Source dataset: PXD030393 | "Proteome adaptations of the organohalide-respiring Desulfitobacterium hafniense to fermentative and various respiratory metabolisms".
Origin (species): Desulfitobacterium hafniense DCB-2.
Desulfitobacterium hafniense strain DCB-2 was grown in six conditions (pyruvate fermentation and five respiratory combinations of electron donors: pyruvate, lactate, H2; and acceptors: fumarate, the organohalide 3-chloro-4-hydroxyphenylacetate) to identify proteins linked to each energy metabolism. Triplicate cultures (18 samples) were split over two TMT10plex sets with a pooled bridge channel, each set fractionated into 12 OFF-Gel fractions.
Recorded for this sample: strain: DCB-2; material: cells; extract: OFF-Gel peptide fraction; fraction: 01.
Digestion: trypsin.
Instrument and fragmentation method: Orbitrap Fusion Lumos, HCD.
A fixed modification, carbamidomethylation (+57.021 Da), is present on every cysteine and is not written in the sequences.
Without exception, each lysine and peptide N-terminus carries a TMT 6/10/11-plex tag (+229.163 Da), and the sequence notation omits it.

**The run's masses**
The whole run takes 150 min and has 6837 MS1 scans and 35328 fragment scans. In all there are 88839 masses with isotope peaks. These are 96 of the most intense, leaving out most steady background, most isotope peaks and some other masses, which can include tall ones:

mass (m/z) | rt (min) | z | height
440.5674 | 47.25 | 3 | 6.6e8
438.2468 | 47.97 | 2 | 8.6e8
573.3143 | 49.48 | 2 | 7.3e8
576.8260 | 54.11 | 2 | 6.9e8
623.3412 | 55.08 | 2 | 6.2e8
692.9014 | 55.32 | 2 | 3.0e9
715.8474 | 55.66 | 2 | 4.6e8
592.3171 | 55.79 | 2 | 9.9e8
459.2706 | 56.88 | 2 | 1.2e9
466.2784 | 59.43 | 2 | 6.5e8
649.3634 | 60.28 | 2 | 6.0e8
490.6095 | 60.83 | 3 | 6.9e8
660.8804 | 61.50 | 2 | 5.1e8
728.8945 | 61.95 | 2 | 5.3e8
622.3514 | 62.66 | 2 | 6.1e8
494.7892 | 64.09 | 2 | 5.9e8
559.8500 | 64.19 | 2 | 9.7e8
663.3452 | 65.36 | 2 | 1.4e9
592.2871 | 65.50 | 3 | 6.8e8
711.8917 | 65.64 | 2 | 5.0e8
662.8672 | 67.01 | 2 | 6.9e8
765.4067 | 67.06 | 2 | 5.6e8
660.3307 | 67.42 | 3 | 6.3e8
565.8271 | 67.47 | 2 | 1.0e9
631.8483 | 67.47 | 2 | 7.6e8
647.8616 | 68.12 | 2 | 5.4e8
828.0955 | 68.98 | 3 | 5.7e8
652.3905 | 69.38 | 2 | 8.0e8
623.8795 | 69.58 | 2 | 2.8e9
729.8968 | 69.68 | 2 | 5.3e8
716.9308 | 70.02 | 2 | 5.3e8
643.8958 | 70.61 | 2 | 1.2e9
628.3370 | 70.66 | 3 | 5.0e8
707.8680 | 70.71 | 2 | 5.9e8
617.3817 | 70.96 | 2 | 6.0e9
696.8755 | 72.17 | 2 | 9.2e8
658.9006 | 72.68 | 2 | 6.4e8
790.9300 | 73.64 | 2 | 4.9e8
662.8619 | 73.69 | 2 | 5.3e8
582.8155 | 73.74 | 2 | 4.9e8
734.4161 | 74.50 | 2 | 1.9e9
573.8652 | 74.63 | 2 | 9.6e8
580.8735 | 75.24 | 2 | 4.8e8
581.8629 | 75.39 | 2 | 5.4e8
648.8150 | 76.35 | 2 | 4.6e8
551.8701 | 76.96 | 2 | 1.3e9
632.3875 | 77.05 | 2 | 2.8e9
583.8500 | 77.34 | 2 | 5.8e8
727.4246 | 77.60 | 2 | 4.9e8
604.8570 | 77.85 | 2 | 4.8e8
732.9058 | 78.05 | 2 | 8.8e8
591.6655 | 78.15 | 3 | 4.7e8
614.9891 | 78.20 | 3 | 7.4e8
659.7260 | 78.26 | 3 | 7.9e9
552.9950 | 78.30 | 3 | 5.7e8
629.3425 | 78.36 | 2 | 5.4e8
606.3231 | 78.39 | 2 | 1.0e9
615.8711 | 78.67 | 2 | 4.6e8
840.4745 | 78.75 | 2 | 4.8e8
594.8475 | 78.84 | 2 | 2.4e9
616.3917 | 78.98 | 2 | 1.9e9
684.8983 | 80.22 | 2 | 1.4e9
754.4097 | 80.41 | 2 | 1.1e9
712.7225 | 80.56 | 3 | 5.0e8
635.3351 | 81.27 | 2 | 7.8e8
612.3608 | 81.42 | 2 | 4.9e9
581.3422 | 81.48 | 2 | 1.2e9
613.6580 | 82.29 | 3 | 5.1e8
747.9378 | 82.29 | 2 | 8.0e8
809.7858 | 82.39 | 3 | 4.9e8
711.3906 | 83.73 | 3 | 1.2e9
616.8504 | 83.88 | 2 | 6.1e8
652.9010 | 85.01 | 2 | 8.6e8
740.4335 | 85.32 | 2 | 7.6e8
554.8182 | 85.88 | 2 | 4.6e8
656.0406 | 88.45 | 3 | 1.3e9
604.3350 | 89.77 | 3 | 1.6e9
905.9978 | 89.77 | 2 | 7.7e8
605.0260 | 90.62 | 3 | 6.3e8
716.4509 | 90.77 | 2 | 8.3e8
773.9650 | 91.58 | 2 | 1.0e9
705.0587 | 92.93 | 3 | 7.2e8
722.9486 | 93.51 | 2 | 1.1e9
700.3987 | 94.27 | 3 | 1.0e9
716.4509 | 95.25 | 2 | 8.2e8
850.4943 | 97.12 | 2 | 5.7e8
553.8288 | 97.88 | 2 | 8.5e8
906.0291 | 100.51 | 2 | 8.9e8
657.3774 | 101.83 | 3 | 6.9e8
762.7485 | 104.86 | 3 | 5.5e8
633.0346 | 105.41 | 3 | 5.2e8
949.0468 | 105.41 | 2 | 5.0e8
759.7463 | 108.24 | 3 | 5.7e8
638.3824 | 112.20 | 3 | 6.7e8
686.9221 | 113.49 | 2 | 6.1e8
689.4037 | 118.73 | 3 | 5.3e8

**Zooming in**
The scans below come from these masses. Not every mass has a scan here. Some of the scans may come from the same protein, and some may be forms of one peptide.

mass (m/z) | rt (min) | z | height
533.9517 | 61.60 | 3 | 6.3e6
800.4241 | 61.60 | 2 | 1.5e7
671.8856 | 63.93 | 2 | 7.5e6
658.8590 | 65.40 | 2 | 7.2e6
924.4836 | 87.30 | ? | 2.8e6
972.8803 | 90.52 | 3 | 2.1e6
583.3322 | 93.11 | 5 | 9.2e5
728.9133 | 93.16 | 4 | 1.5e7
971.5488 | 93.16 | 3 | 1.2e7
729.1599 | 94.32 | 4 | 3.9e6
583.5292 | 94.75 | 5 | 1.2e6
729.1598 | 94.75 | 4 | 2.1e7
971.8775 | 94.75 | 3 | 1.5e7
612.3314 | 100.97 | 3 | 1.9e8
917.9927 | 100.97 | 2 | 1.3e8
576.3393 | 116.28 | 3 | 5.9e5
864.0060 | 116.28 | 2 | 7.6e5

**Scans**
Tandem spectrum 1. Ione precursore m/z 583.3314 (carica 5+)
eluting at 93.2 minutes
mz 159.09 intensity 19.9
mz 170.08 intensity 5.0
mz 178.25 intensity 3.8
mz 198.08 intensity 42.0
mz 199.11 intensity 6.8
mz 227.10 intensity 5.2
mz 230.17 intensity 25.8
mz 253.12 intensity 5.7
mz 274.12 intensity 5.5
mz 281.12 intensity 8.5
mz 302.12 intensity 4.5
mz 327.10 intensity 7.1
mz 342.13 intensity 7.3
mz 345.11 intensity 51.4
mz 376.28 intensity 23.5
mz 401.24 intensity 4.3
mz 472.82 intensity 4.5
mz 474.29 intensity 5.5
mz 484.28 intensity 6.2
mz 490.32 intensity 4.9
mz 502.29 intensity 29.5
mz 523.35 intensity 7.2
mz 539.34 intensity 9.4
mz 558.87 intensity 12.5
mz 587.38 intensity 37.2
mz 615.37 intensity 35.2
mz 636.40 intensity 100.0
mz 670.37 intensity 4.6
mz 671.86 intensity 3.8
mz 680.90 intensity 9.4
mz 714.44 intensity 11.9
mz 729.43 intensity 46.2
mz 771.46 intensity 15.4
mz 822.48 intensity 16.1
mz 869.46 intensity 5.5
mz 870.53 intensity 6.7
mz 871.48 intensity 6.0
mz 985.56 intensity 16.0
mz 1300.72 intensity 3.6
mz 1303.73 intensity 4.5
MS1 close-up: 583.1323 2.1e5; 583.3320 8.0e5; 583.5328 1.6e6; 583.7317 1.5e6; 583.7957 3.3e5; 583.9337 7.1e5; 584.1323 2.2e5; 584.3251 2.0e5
Fragment assignments: y1 +K = 376.28 | y2 +N = 490.32 | y3 +P = 587.38 | y4++ +K = 472.82 | y5++ +T = 523.35 | y6++ +A = 558.87 | y8++ +ED = 680.90 | y9++ +P = 729.43 | b2 +NG = 401.24 | b3 +T = 502.29 | b4 +I = 615.37 | b5 +V = 714.44 | b6 +G = 771.46 | b7 +V = 870.53 | b8 +D = 985.56 | b3-H2O = 484.28 | a3 = 474.29 | internal-PE-CO = 199.11 | internal-PE = 227.10 | internal-DW-CO = 274.12 | internal-DW = 302.12 | internal-PED = 342.13 | internal-PEDATK = 871.48 | imm(W) = 159.09 | tag ion = 230.17
Sequences that fit:
1. NGTIVGVDWNGIPEDATKPNK: 0.99
Protein: Major membrane immunogen, membrane-anchored lipoprotein (Dhaf_1503, B8FP30)

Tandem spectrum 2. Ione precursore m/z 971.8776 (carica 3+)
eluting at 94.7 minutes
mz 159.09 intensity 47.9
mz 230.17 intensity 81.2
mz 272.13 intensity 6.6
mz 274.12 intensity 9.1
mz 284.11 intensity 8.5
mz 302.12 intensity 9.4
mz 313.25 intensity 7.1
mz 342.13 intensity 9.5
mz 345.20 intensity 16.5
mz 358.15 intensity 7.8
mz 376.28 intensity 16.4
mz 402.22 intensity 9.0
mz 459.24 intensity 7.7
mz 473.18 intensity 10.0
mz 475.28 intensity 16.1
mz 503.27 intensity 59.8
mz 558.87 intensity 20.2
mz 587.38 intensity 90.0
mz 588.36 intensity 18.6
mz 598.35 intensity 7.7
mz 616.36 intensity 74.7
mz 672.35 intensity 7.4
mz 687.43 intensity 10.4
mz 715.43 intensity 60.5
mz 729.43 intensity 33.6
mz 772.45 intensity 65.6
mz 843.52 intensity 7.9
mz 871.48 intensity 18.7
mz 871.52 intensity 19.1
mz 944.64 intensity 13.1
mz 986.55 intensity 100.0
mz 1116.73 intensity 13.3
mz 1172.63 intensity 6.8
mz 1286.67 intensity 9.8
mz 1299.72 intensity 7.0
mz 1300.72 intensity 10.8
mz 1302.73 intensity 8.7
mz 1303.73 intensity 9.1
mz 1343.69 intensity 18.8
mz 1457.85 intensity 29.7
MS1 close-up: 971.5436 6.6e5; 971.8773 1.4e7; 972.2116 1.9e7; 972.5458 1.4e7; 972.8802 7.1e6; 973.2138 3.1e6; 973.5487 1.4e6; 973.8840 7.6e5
Compared with scan 1, the neutral mass is about 0.99 Da heavier. The peaks in common include scan 1's y1, y3, y6++ and y9++. Shifted by that mass: scan 1's b2 to 402.22, b3 to 503.27, b4 to 616.36, b5 to 715.43, b6 to 772.45.
Fragment assignments: y1 +K = 376.28 | y3 +PN = 587.38 | y4 +K = 944.64 | y6 +AT = 1116.73 | y6++ = 558.87 | y9 +PED = 1457.85 | y9++ = 729.43 | b1 +N[+0.9840] = 345.20 | b2 +G = 402.22 | b3 +T = 503.27 | b4 +I = 616.36 | b5 +V = 715.43 | b6 +G = 772.45 | b7 +V = 871.52 | b8 +D = 986.55 | b9 +W = 1172.63 | b10 +N = 1286.67 | b11 +G = 1343.69 | b4-H2O = 598.35 | a3 = 475.28 | a4 = 588.36 | a5 = 687.43 | a7 = 843.52 | internal-GVD = 272.13 | internal-DW-CO = 274.12 | internal-DW = 302.12 | internal-PED = 342.13 | internal-WNG = 358.15 | internal-DWNG = 473.18 | internal-PEDATK = 871.48 | imm(W) = 159.09 | tag ion = 230.17
Sequences that fit:
1. N[+0.9840]GTIVGVDWNGIPEDATKPNK: 0.99
Protein: Major membrane immunogen, membrane-anchored lipoprotein (Dhaf_1503, B8FP30)

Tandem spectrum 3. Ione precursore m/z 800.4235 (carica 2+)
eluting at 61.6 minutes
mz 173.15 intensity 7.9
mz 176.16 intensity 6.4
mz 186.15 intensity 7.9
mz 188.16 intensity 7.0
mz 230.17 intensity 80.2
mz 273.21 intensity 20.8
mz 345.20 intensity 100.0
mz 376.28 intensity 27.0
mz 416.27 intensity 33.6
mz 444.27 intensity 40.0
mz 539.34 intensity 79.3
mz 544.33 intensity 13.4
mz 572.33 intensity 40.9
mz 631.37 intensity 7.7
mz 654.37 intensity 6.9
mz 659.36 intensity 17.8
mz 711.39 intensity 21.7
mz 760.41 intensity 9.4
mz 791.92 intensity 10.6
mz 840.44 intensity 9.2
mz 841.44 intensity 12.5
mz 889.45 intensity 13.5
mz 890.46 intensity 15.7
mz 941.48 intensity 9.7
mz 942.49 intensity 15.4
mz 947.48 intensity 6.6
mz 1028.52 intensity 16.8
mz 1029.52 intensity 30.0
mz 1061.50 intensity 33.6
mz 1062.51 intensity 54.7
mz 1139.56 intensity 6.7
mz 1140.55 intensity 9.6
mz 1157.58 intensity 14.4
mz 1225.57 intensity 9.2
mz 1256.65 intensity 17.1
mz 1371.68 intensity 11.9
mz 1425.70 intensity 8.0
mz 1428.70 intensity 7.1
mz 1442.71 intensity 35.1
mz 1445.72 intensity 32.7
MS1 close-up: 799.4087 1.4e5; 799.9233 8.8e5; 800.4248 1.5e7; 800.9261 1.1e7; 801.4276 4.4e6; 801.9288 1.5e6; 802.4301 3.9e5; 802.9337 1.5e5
Fragment assignments: y1 +K = 376.28 | y2 +Y = 539.34 | y3 +D = 654.37 | y4 +G = 711.39 | y5 +E = 840.44 | y6 +T = 941.48 | y7 +S = 1028.52 | b1 +D = 345.20 | b2 +V = 444.27 | b3 +Q = 572.33 | b4 +S = 659.36 | b5 +T = 760.41 | b6 +E = 889.45 | b8 +GD = 1061.50 | a2 = 416.27 | a3 = 544.33 | a4 = 631.37 | tag ion = 230.17
Sequences that fit:
1. DVQSTEGDYK: 0.99
Protein: Major membrane immunogen, membrane-anchored lipoprotein (Dhaf_1503, B8FP30)

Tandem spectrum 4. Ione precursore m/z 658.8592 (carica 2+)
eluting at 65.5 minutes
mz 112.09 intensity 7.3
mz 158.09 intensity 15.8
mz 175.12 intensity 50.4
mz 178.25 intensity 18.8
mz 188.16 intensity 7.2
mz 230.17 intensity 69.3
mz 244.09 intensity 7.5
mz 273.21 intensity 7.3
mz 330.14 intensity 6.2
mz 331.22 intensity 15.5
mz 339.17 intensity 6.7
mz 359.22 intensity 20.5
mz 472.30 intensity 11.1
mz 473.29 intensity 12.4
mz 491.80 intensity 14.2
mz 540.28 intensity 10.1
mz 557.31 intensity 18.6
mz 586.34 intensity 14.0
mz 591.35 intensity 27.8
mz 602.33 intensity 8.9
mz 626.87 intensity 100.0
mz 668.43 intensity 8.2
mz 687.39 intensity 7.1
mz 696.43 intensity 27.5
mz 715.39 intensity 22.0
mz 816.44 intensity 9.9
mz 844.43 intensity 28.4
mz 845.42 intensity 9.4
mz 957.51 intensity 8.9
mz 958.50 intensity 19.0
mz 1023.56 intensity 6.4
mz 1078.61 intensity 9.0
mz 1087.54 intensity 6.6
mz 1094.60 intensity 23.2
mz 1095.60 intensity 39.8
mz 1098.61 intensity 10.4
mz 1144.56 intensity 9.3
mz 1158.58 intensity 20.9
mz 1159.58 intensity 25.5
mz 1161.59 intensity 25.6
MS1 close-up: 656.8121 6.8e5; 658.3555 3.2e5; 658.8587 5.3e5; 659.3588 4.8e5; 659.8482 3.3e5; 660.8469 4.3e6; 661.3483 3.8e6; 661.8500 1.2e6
Fragment assignments: y1 +R = 175.12 | y4 +LQG = 473.29 | y5 +E = 602.33 | y7 +NE = 845.42 | y8 +L = 958.50 | b1 +E = 359.22 | b2 +L = 472.30 | b3 +N = 586.34 | b4 +E = 715.39 | b5 +E = 844.43 | b6 +L = 957.51 | y1-NH3 = 158.09 | a1 = 331.22 | a4 = 687.39 | a5 = 816.44 | imm(R-NH3) = 112.09 | tag ion = 230.17
Sequences that fit:
1. ELNEELQGR: 0.99
Protein: Thioredoxin domain protein (Dhaf_1217, B8G159)

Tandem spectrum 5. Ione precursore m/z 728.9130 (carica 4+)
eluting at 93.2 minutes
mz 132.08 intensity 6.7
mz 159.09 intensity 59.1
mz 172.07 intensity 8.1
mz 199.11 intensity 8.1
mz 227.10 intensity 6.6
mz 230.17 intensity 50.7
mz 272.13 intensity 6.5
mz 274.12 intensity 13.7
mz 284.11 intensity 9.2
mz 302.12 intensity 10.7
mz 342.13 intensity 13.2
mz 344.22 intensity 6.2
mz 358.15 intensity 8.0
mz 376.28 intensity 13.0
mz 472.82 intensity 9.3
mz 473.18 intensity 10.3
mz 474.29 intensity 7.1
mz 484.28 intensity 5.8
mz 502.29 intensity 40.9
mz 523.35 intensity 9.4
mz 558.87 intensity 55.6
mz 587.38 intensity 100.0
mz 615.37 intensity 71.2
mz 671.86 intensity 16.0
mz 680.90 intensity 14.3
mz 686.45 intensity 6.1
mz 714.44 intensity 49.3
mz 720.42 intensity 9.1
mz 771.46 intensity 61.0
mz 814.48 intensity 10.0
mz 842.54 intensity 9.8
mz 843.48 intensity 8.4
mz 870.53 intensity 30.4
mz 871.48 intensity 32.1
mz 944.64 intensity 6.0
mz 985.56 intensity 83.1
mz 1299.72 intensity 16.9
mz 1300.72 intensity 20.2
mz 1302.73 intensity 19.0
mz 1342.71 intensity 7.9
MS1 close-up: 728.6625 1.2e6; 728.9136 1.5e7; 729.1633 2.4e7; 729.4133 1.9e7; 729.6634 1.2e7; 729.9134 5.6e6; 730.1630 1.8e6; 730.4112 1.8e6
The same neutral mass as scan 1, in a different charge state and at about the same time. Shared peaks include scan 1's b7, b8, y1, y3, y4++, y5++, y6++ and y8++.
Fragment assignments: y1 +K = 376.28 | y3 +PN = 587.38 | y4 +K = 944.64 | y4++ = 472.82 | y5++ +T = 523.35 | y6++ +A = 558.87 | y8++ +ED = 680.90 | y11++ +GIP = 814.48 | b1 +N = 344.22 | b3 +GT = 502.29 | b4 +I = 615.37 | b5 +V = 714.44 | b6 +G = 771.46 | b7 +V = 870.53 | b8 +D = 985.56 | b11 +WNG = 1342.71 | y9-H2O++ = 720.42 | b3-H2O = 484.28 | a3 = 474.29 | a5 = 686.45 | a7 = 842.54 | internal-NG = 172.07 | internal-PE-CO = 199.11 | internal-PE = 227.10 | internal-GVD = 272.13 | internal-DW-CO = 274.12 | internal-DW = 302.12 | internal-PED = 342.13 | internal-WNG = 358.15 | internal-DWNG = 473.18 | internal-PEDATK = 871.48 | imm(W) = 159.09 | tag ion = 230.17
Sequences that fit:
1. NGTIVGVDWNGIPEDATKPNK: 0.99
Protein: Major membrane immunogen, membrane-anchored lipoprotein (Dhaf_1503, B8FP30)

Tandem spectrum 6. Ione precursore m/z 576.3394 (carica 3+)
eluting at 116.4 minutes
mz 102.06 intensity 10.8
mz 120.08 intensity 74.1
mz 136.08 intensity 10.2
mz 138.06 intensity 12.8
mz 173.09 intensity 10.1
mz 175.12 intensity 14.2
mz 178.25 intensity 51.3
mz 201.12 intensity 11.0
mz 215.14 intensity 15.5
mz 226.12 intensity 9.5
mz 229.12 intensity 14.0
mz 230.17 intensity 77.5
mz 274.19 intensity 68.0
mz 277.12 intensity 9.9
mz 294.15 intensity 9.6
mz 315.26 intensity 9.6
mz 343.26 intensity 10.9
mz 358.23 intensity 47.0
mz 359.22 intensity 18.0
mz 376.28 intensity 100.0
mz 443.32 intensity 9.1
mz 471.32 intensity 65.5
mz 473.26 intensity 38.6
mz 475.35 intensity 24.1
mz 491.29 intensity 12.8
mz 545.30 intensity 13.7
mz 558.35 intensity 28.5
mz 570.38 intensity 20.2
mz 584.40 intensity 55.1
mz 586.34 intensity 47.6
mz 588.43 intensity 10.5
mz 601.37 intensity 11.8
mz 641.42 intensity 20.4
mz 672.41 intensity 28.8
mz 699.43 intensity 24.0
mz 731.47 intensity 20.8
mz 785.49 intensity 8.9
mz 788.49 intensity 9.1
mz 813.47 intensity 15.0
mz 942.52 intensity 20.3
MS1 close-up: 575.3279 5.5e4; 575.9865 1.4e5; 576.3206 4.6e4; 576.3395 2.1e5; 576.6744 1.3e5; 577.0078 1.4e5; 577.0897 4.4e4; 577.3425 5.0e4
Fragment assignments: y1 +R = 175.12 | y2 +V = 274.19 | y5 +LVD = 601.37 | y6 +A = 672.41 | y7 +L = 785.49 | b1 +E = 359.22 | b2 +N = 473.26 | b3 +I = 586.34 | b4 +L = 699.43 | b5 +N = 813.47 | b6 +E = 942.52 | a3 = 558.35 | imm(E) = 102.06 | tag ion = 230.17
Sequences that fit:
1. ENILNELALVDVR: 0.99
Protein: Baseplate J family protein (Dhaf_4812, B8FZ55)

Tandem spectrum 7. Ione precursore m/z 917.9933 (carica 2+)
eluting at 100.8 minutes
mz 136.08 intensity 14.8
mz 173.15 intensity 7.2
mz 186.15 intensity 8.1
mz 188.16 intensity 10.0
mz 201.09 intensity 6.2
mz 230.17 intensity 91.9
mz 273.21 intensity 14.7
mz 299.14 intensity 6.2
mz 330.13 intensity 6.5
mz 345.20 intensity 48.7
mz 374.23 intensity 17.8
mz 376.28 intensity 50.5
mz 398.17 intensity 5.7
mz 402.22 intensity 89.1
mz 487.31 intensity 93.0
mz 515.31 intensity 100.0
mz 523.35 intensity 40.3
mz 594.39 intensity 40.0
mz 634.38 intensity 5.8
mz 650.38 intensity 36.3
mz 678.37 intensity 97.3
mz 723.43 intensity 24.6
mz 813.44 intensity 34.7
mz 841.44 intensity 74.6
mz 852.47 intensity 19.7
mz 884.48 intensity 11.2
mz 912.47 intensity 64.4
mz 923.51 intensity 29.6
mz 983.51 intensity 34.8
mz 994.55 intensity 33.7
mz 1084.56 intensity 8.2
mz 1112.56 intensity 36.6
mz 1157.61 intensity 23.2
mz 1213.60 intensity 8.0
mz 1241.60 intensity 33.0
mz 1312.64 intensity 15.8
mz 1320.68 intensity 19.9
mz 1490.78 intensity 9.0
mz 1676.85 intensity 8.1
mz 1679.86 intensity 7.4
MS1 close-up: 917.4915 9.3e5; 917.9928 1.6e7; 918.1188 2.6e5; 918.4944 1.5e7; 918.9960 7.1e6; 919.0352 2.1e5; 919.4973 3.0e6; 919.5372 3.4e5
Fragment assignments: y1 +K = 376.28 | y2 +F = 523.35 | y3 +A = 594.39 | y4 +E = 723.43 | y5 +E = 852.47 | y6 +A = 923.51 | y7 +A = 994.55 | y8 +Y = 1157.61 | y9 +Y = 1320.68 | y11 +GI = 1490.78 | b1 +D = 345.20 | b2 +G = 402.22 | b3 +I = 515.31 | b4 +Y = 678.37 | b5 +Y = 841.44 | b6 +A = 912.47 | b7 +A = 983.51 | b8 +E = 1112.56 | b9 +E = 1241.60 | b10 +A = 1312.64 | a2 = 374.23 | a3 = 487.31 | a4 = 650.38 | a5 = 813.44 | a6 = 884.48 | a8 = 1084.56 | a9 = 1213.60 | internal-AE = 201.09 | internal-AEE = 330.13 | internal-YYA = 398.17 | imm(Y) = 136.08 | tag ion = 230.17
Sequences that fit:
1. DGIYYAAEEAFK: 0.99
Protein: Major membrane immunogen, membrane-anchored lipoprotein (Dhaf_1503, B8FP30)

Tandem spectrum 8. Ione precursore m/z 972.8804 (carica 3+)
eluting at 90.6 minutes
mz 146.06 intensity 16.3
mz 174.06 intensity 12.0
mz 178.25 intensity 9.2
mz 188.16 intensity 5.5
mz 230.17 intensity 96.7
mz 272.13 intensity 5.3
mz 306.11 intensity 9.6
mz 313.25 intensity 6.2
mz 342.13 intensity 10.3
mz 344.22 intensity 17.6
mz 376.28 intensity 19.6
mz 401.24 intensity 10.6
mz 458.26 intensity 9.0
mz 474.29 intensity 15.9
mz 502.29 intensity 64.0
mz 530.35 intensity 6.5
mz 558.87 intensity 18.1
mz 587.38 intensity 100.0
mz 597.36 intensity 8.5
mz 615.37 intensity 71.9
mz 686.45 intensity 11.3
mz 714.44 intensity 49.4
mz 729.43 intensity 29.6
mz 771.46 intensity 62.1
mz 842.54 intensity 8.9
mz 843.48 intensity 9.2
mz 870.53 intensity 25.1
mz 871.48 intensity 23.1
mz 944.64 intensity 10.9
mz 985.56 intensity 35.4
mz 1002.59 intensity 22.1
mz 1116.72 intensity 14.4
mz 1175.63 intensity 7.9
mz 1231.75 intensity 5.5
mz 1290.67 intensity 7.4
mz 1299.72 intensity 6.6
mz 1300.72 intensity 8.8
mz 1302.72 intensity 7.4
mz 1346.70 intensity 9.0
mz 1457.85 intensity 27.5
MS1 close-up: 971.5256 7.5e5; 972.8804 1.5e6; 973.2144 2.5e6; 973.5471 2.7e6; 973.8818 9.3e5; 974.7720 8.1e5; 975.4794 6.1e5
Compared with scan 5, the neutral mass is about 4.00 Da heavier. The peaks in common include scan 5's b5, b6, b7, b8, y1, y3, y4 and y6++. Moved by the same mass: scan 5's b11 to 1346.70.
Fragment assignments: y1 +K = 376.28 | y3 +PN = 587.38 | y4 +K = 944.64 | y6 +AT = 1116.72 | y6++ = 558.87 | y7 +D = 1231.75 | y9 +PE = 1457.85 | y9++ = 729.43 | b1 +N = 344.22 | b2 +G = 401.24 | b3 +T = 502.29 | b4 +I = 615.37 | b5 +V = 714.44 | b6 +G = 771.46 | b7 +V = 870.53 | b8 +D = 985.56 | b9 +W[+3.9949] = 1175.63 | b11 +NG = 1346.70 | b4-H2O = 597.36 | a3 = 474.29 | a5 = 686.45 | a7 = 842.54 | internal-GVD = 272.13 | internal-DW[+3.9949] = 306.11 | internal-PED = 342.13 | internal-ATK = 530.35 | internal-PEDATK = 871.48 | tag ion = 230.17
Sequences that fit:
1. NGTIVGVDW[+3.9949]NGIPEDATKPNK: 0.90
Protein: Major membrane immunogen, membrane-anchored lipoprotein (Dhaf_1503, B8FP30)

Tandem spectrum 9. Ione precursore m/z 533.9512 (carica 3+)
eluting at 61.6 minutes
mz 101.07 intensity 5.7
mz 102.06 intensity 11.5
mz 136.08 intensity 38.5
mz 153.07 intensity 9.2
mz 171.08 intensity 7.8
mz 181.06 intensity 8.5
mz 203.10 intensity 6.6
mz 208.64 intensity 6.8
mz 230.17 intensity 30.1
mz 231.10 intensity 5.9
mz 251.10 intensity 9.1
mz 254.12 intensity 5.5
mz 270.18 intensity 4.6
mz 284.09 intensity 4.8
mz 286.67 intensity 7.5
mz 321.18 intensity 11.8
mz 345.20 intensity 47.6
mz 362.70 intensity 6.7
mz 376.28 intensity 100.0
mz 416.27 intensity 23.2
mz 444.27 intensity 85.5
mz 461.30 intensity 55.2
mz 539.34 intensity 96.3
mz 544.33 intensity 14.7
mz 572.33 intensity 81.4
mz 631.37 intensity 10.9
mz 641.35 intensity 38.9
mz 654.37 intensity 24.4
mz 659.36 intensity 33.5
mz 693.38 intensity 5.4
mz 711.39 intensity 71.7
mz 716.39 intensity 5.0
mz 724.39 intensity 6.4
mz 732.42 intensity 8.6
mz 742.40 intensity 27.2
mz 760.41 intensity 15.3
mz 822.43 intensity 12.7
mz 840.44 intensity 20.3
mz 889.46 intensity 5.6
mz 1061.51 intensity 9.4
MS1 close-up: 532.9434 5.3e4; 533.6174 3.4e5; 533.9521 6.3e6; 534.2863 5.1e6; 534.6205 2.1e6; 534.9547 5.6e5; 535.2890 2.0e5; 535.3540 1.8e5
The same neutral mass as scan 3, at another charge and at about the same time. The peaks in common include that scan's b5, b6, b8, y1, y2, y3, y4 and y5.
Fragment assignments: y1 +K = 376.28 | y2 +Y = 539.34 | y2++ = 270.18 | y3 +D = 654.37 | y4 +G = 711.39 | y5 +E = 840.44 | b1 +D = 345.20 | b2 +V = 444.27 | b3 +Q = 572.33 | b4 +S = 659.36 | b5 +T = 760.41 | b6 +E = 889.46 | b8 +GD = 1061.51 | y4-H2O = 693.38 | y5-H2O = 822.43 | b4-H2O = 641.35 | b5-H2O = 742.40 | a2 = 416.27 | a3 = 544.33 | a4 = 631.37 | a5 = 732.42 | internal-TE-CO = 203.10 | internal-TE = 231.10 | imm(Q) = 101.07 | imm(E) = 102.06 | imm(Y) = 136.08 | tag ion = 230.17
Sequences that fit:
1. DVQSTEGDYK: 0.99
Protein: Major membrane immunogen, membrane-anchored lipoprotein (Dhaf_1503, B8FP30)

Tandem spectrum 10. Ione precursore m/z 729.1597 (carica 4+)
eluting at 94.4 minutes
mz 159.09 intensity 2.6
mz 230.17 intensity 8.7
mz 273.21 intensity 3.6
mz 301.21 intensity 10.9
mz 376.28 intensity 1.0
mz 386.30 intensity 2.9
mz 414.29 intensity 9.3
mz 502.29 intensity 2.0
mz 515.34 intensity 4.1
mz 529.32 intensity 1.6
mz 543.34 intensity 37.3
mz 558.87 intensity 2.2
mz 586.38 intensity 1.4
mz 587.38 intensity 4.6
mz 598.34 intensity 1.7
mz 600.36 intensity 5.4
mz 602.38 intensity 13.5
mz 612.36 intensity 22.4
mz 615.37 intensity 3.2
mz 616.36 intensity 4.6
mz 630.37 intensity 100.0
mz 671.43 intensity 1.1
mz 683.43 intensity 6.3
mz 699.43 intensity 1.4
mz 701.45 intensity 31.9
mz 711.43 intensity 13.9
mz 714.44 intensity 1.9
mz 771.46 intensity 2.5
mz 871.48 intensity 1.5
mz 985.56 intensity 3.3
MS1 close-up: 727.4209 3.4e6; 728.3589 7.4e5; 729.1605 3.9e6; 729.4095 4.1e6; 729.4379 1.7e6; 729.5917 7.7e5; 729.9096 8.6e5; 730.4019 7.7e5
Same neutral mass as scan 2, in a different charge state and at about the same time. A modification may sit on another residue here, which would move the fragments between the two sites. Shared peaks include scan 2's y1, y3 and y6++.
Fragment assignments: y1 +K = 376.28 | y3 +PN = 587.38 | y6++ +ATK = 558.87 | b3 +NGT = 502.29 | b4 +I = 615.37 | b5 +V = 714.44 | b6 +G = 771.46 | b8 +VD = 985.56 | b4-NH3 = 598.34 | imm(W) = 159.09 | tag ion = 230.17
Sequences that fit:
1. NGTIVGVDWN[+0.9840]GIPEDATKPNK: 0.80
2. another sequence or form: 0.20
Protein: Major membrane immunogen, membrane-anchored lipoprotein (Dhaf_1503, B8FP30), if the peptide is right

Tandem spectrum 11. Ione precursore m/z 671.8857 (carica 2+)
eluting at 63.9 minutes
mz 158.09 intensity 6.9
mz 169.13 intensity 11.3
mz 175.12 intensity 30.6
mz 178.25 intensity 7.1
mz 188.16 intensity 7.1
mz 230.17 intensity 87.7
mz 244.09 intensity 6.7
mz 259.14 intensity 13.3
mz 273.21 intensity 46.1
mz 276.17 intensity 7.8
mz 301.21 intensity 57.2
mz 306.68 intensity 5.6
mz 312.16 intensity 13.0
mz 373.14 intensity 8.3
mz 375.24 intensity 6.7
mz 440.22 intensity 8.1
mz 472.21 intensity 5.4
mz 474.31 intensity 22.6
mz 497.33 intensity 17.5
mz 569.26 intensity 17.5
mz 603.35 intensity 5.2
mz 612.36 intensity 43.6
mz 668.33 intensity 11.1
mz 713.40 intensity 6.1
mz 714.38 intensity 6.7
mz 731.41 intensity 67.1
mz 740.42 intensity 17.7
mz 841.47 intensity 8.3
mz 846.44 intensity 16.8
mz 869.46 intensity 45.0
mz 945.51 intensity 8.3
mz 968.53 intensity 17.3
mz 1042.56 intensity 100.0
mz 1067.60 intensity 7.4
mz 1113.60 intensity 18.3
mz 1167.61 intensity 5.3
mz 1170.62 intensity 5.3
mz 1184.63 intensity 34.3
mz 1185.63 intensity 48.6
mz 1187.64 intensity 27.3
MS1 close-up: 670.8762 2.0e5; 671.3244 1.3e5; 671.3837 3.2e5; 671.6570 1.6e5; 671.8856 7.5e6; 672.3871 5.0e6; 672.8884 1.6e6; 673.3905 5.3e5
Fragment assignments: y1 +R = 175.12 | y2 +T = 276.17 | y3 +V = 375.24 | y4 +V = 474.31 | y5 +E = 603.35 | y6 +Q = 731.41 | y7 +D = 846.44 | y8 +V = 945.51 | y9 +P = 1042.56 | b1 +A = 301.21 | b3 +PV = 497.33 | b4 +D = 612.36 | b5 +Q = 740.42 | b6 +E = 869.46 | b7 +V = 968.53 | b8 +V = 1067.60 | y1-NH3 = 158.09 | y2-NH3 = 259.14 | y6-H2O = 713.40 | y6-NH3 = 714.38 | a1 = 273.21 | a6 = 841.47 | internal-DQ = 244.09 | internal-PVD = 312.16 | internal-DQE = 373.14 | internal-PVDQ = 440.22 | internal-VDQE = 472.21 | internal-PVDQE = 569.26 | internal-PVDQEV = 668.33 | tag ion = 230.17
Sequences that fit:
1. APVDQEVVTR: 0.99
Protein: Baseplate J family protein (Dhaf_4812, B8FZ55)

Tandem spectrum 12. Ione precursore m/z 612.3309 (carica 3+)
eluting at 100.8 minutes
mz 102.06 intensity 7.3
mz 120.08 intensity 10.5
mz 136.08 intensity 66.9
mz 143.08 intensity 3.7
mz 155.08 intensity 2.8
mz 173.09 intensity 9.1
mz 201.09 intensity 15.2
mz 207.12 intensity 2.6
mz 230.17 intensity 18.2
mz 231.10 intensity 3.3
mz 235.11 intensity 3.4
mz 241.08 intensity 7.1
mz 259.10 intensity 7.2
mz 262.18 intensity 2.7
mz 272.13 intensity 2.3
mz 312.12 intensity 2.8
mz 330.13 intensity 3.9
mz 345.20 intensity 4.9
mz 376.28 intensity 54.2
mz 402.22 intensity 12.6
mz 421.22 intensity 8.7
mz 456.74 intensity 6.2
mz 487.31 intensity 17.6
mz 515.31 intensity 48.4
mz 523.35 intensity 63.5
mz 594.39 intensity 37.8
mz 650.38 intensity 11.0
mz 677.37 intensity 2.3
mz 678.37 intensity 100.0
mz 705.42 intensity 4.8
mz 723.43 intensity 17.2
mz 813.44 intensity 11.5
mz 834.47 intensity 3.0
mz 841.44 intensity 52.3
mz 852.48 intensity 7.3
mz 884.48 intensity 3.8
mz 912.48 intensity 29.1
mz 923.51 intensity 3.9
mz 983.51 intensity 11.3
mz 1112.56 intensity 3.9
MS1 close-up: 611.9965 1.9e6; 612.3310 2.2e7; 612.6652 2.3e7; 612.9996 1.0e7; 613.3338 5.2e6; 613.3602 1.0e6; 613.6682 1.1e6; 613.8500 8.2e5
The same neutral mass as scan 7, at another charge and at about the same time. Recurring here: that scan's b7, b8, y1, y2, y3, y4, y5 and y6.
Fragment assignments: y1 +K = 376.28 | y2 +F = 523.35 | y2++ = 262.18 | y3 +A = 594.39 | y4 +E = 723.43 | y5 +E = 852.48 | y6 +A = 923.51 | b1 +D = 345.20 | b2 +G = 402.22 | b3 +I = 515.31 | b4 +Y = 678.37 | b5 +Y = 841.44 | b6 +A = 912.48 | b7 +A = 983.51 | b8 +E = 1112.56 | y4-H2O = 705.42 | y5-H2O = 834.47 | a3 = 487.31 | a4 = 650.38 | a5 = 813.44 | a6 = 884.48 | internal-AA = 143.08 | internal-AE-CO = 173.09 | internal-AE = 201.09 | internal-YA-CO = 207.12 | internal-EE-CO = 231.10 | internal-YA = 235.11 | internal-EE-H2O = 241.08 | internal-EE = 259.10 | internal-AAE = 272.13 | internal-AEE-H2O = 312.12 | internal-AEE = 330.13 | imm(E) = 102.06 | imm(F) = 120.08 | imm(Y) = 136.08 | tag ion = 230.17
Sequences that fit:
1. DGIYYAAEEAFK: 0.99
Protein: Major membrane immunogen, membrane-anchored lipoprotein (Dhaf_1503, B8FP30)

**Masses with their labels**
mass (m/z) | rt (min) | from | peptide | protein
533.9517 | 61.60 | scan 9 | DVQSTEGDYK | Major membrane immunogen, membrane-anchored lipoprotein (B8FP30)
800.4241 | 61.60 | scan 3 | DVQSTEGDYK | Major membrane immunogen, membrane-anchored lipoprotein (B8FP30)
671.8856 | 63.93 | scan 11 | APVDQEVVTR | Baseplate J family protein (B8FZ55)
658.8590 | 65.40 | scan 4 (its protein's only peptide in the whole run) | ELNEELQGR | Thioredoxin domain protein (B8G159) (rests on one peptide)
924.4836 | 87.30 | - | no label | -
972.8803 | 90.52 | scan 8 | NGTIVGVDW[+3.9949]NGIPEDATKPNK | Major membrane immunogen, membrane-anchored lipoprotein (B8FP30)
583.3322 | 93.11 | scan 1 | NGTIVGVDWNGIPEDATKPNK | Major membrane immunogen, membrane-anchored lipoprotein (B8FP30)
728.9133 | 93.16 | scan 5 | NGTIVGVDWNGIPEDATKPNK | Major membrane immunogen, membrane-anchored lipoprotein (B8FP30)
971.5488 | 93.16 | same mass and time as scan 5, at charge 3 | NGTIVGVDWNGIPEDATKPNK | Major membrane immunogen, membrane-anchored lipoprotein (B8FP30)
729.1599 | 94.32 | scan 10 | NGTIVGVDWN[+0.9840]GIPEDATKPNK (uncertain) | Major membrane immunogen, membrane-anchored lipoprotein (B8FP30), if the peptide is right
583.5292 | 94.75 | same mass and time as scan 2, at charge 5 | N[+0.9840]GTIVGVDWNGIPEDATKPNK | Major membrane immunogen, membrane-anchored lipoprotein (B8FP30)
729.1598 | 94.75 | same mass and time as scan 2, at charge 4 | N[+0.9840]GTIVGVDWNGIPEDATKPNK | Major membrane immunogen, membrane-anchored lipoprotein (B8FP30)
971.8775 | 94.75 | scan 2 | N[+0.9840]GTIVGVDWNGIPEDATKPNK | Major membrane immunogen, membrane-anchored lipoprotein (B8FP30)
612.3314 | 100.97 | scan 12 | DGIYYAAEEAFK | Major membrane immunogen, membrane-anchored lipoprotein (B8FP30)
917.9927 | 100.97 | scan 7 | DGIYYAAEEAFK | Major membrane immunogen, membrane-anchored lipoprotein (B8FP30)
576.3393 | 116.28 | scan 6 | ENILNELALVDVR | Baseplate J family protein (B8FZ55)
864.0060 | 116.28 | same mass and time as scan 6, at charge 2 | ENILNELALVDVR | Baseplate J family protein (B8FZ55)

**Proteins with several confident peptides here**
- Scans 1, 2, 3, 5, 7, 8, 9 and 12: 3 peptides of Major membrane immunogen, membrane-anchored lipoprotein (Dhaf_1503, B8FP30). These scans cover residues 298-309 and 322-352 of its 415 residues. Scan 10 may belong here too.
- Scans 6 and 11: 2 peptides of Baseplate J family protein (Dhaf_4812, B8FZ55). These scans cover residues 12-24 and 227-236 of its 346 residues.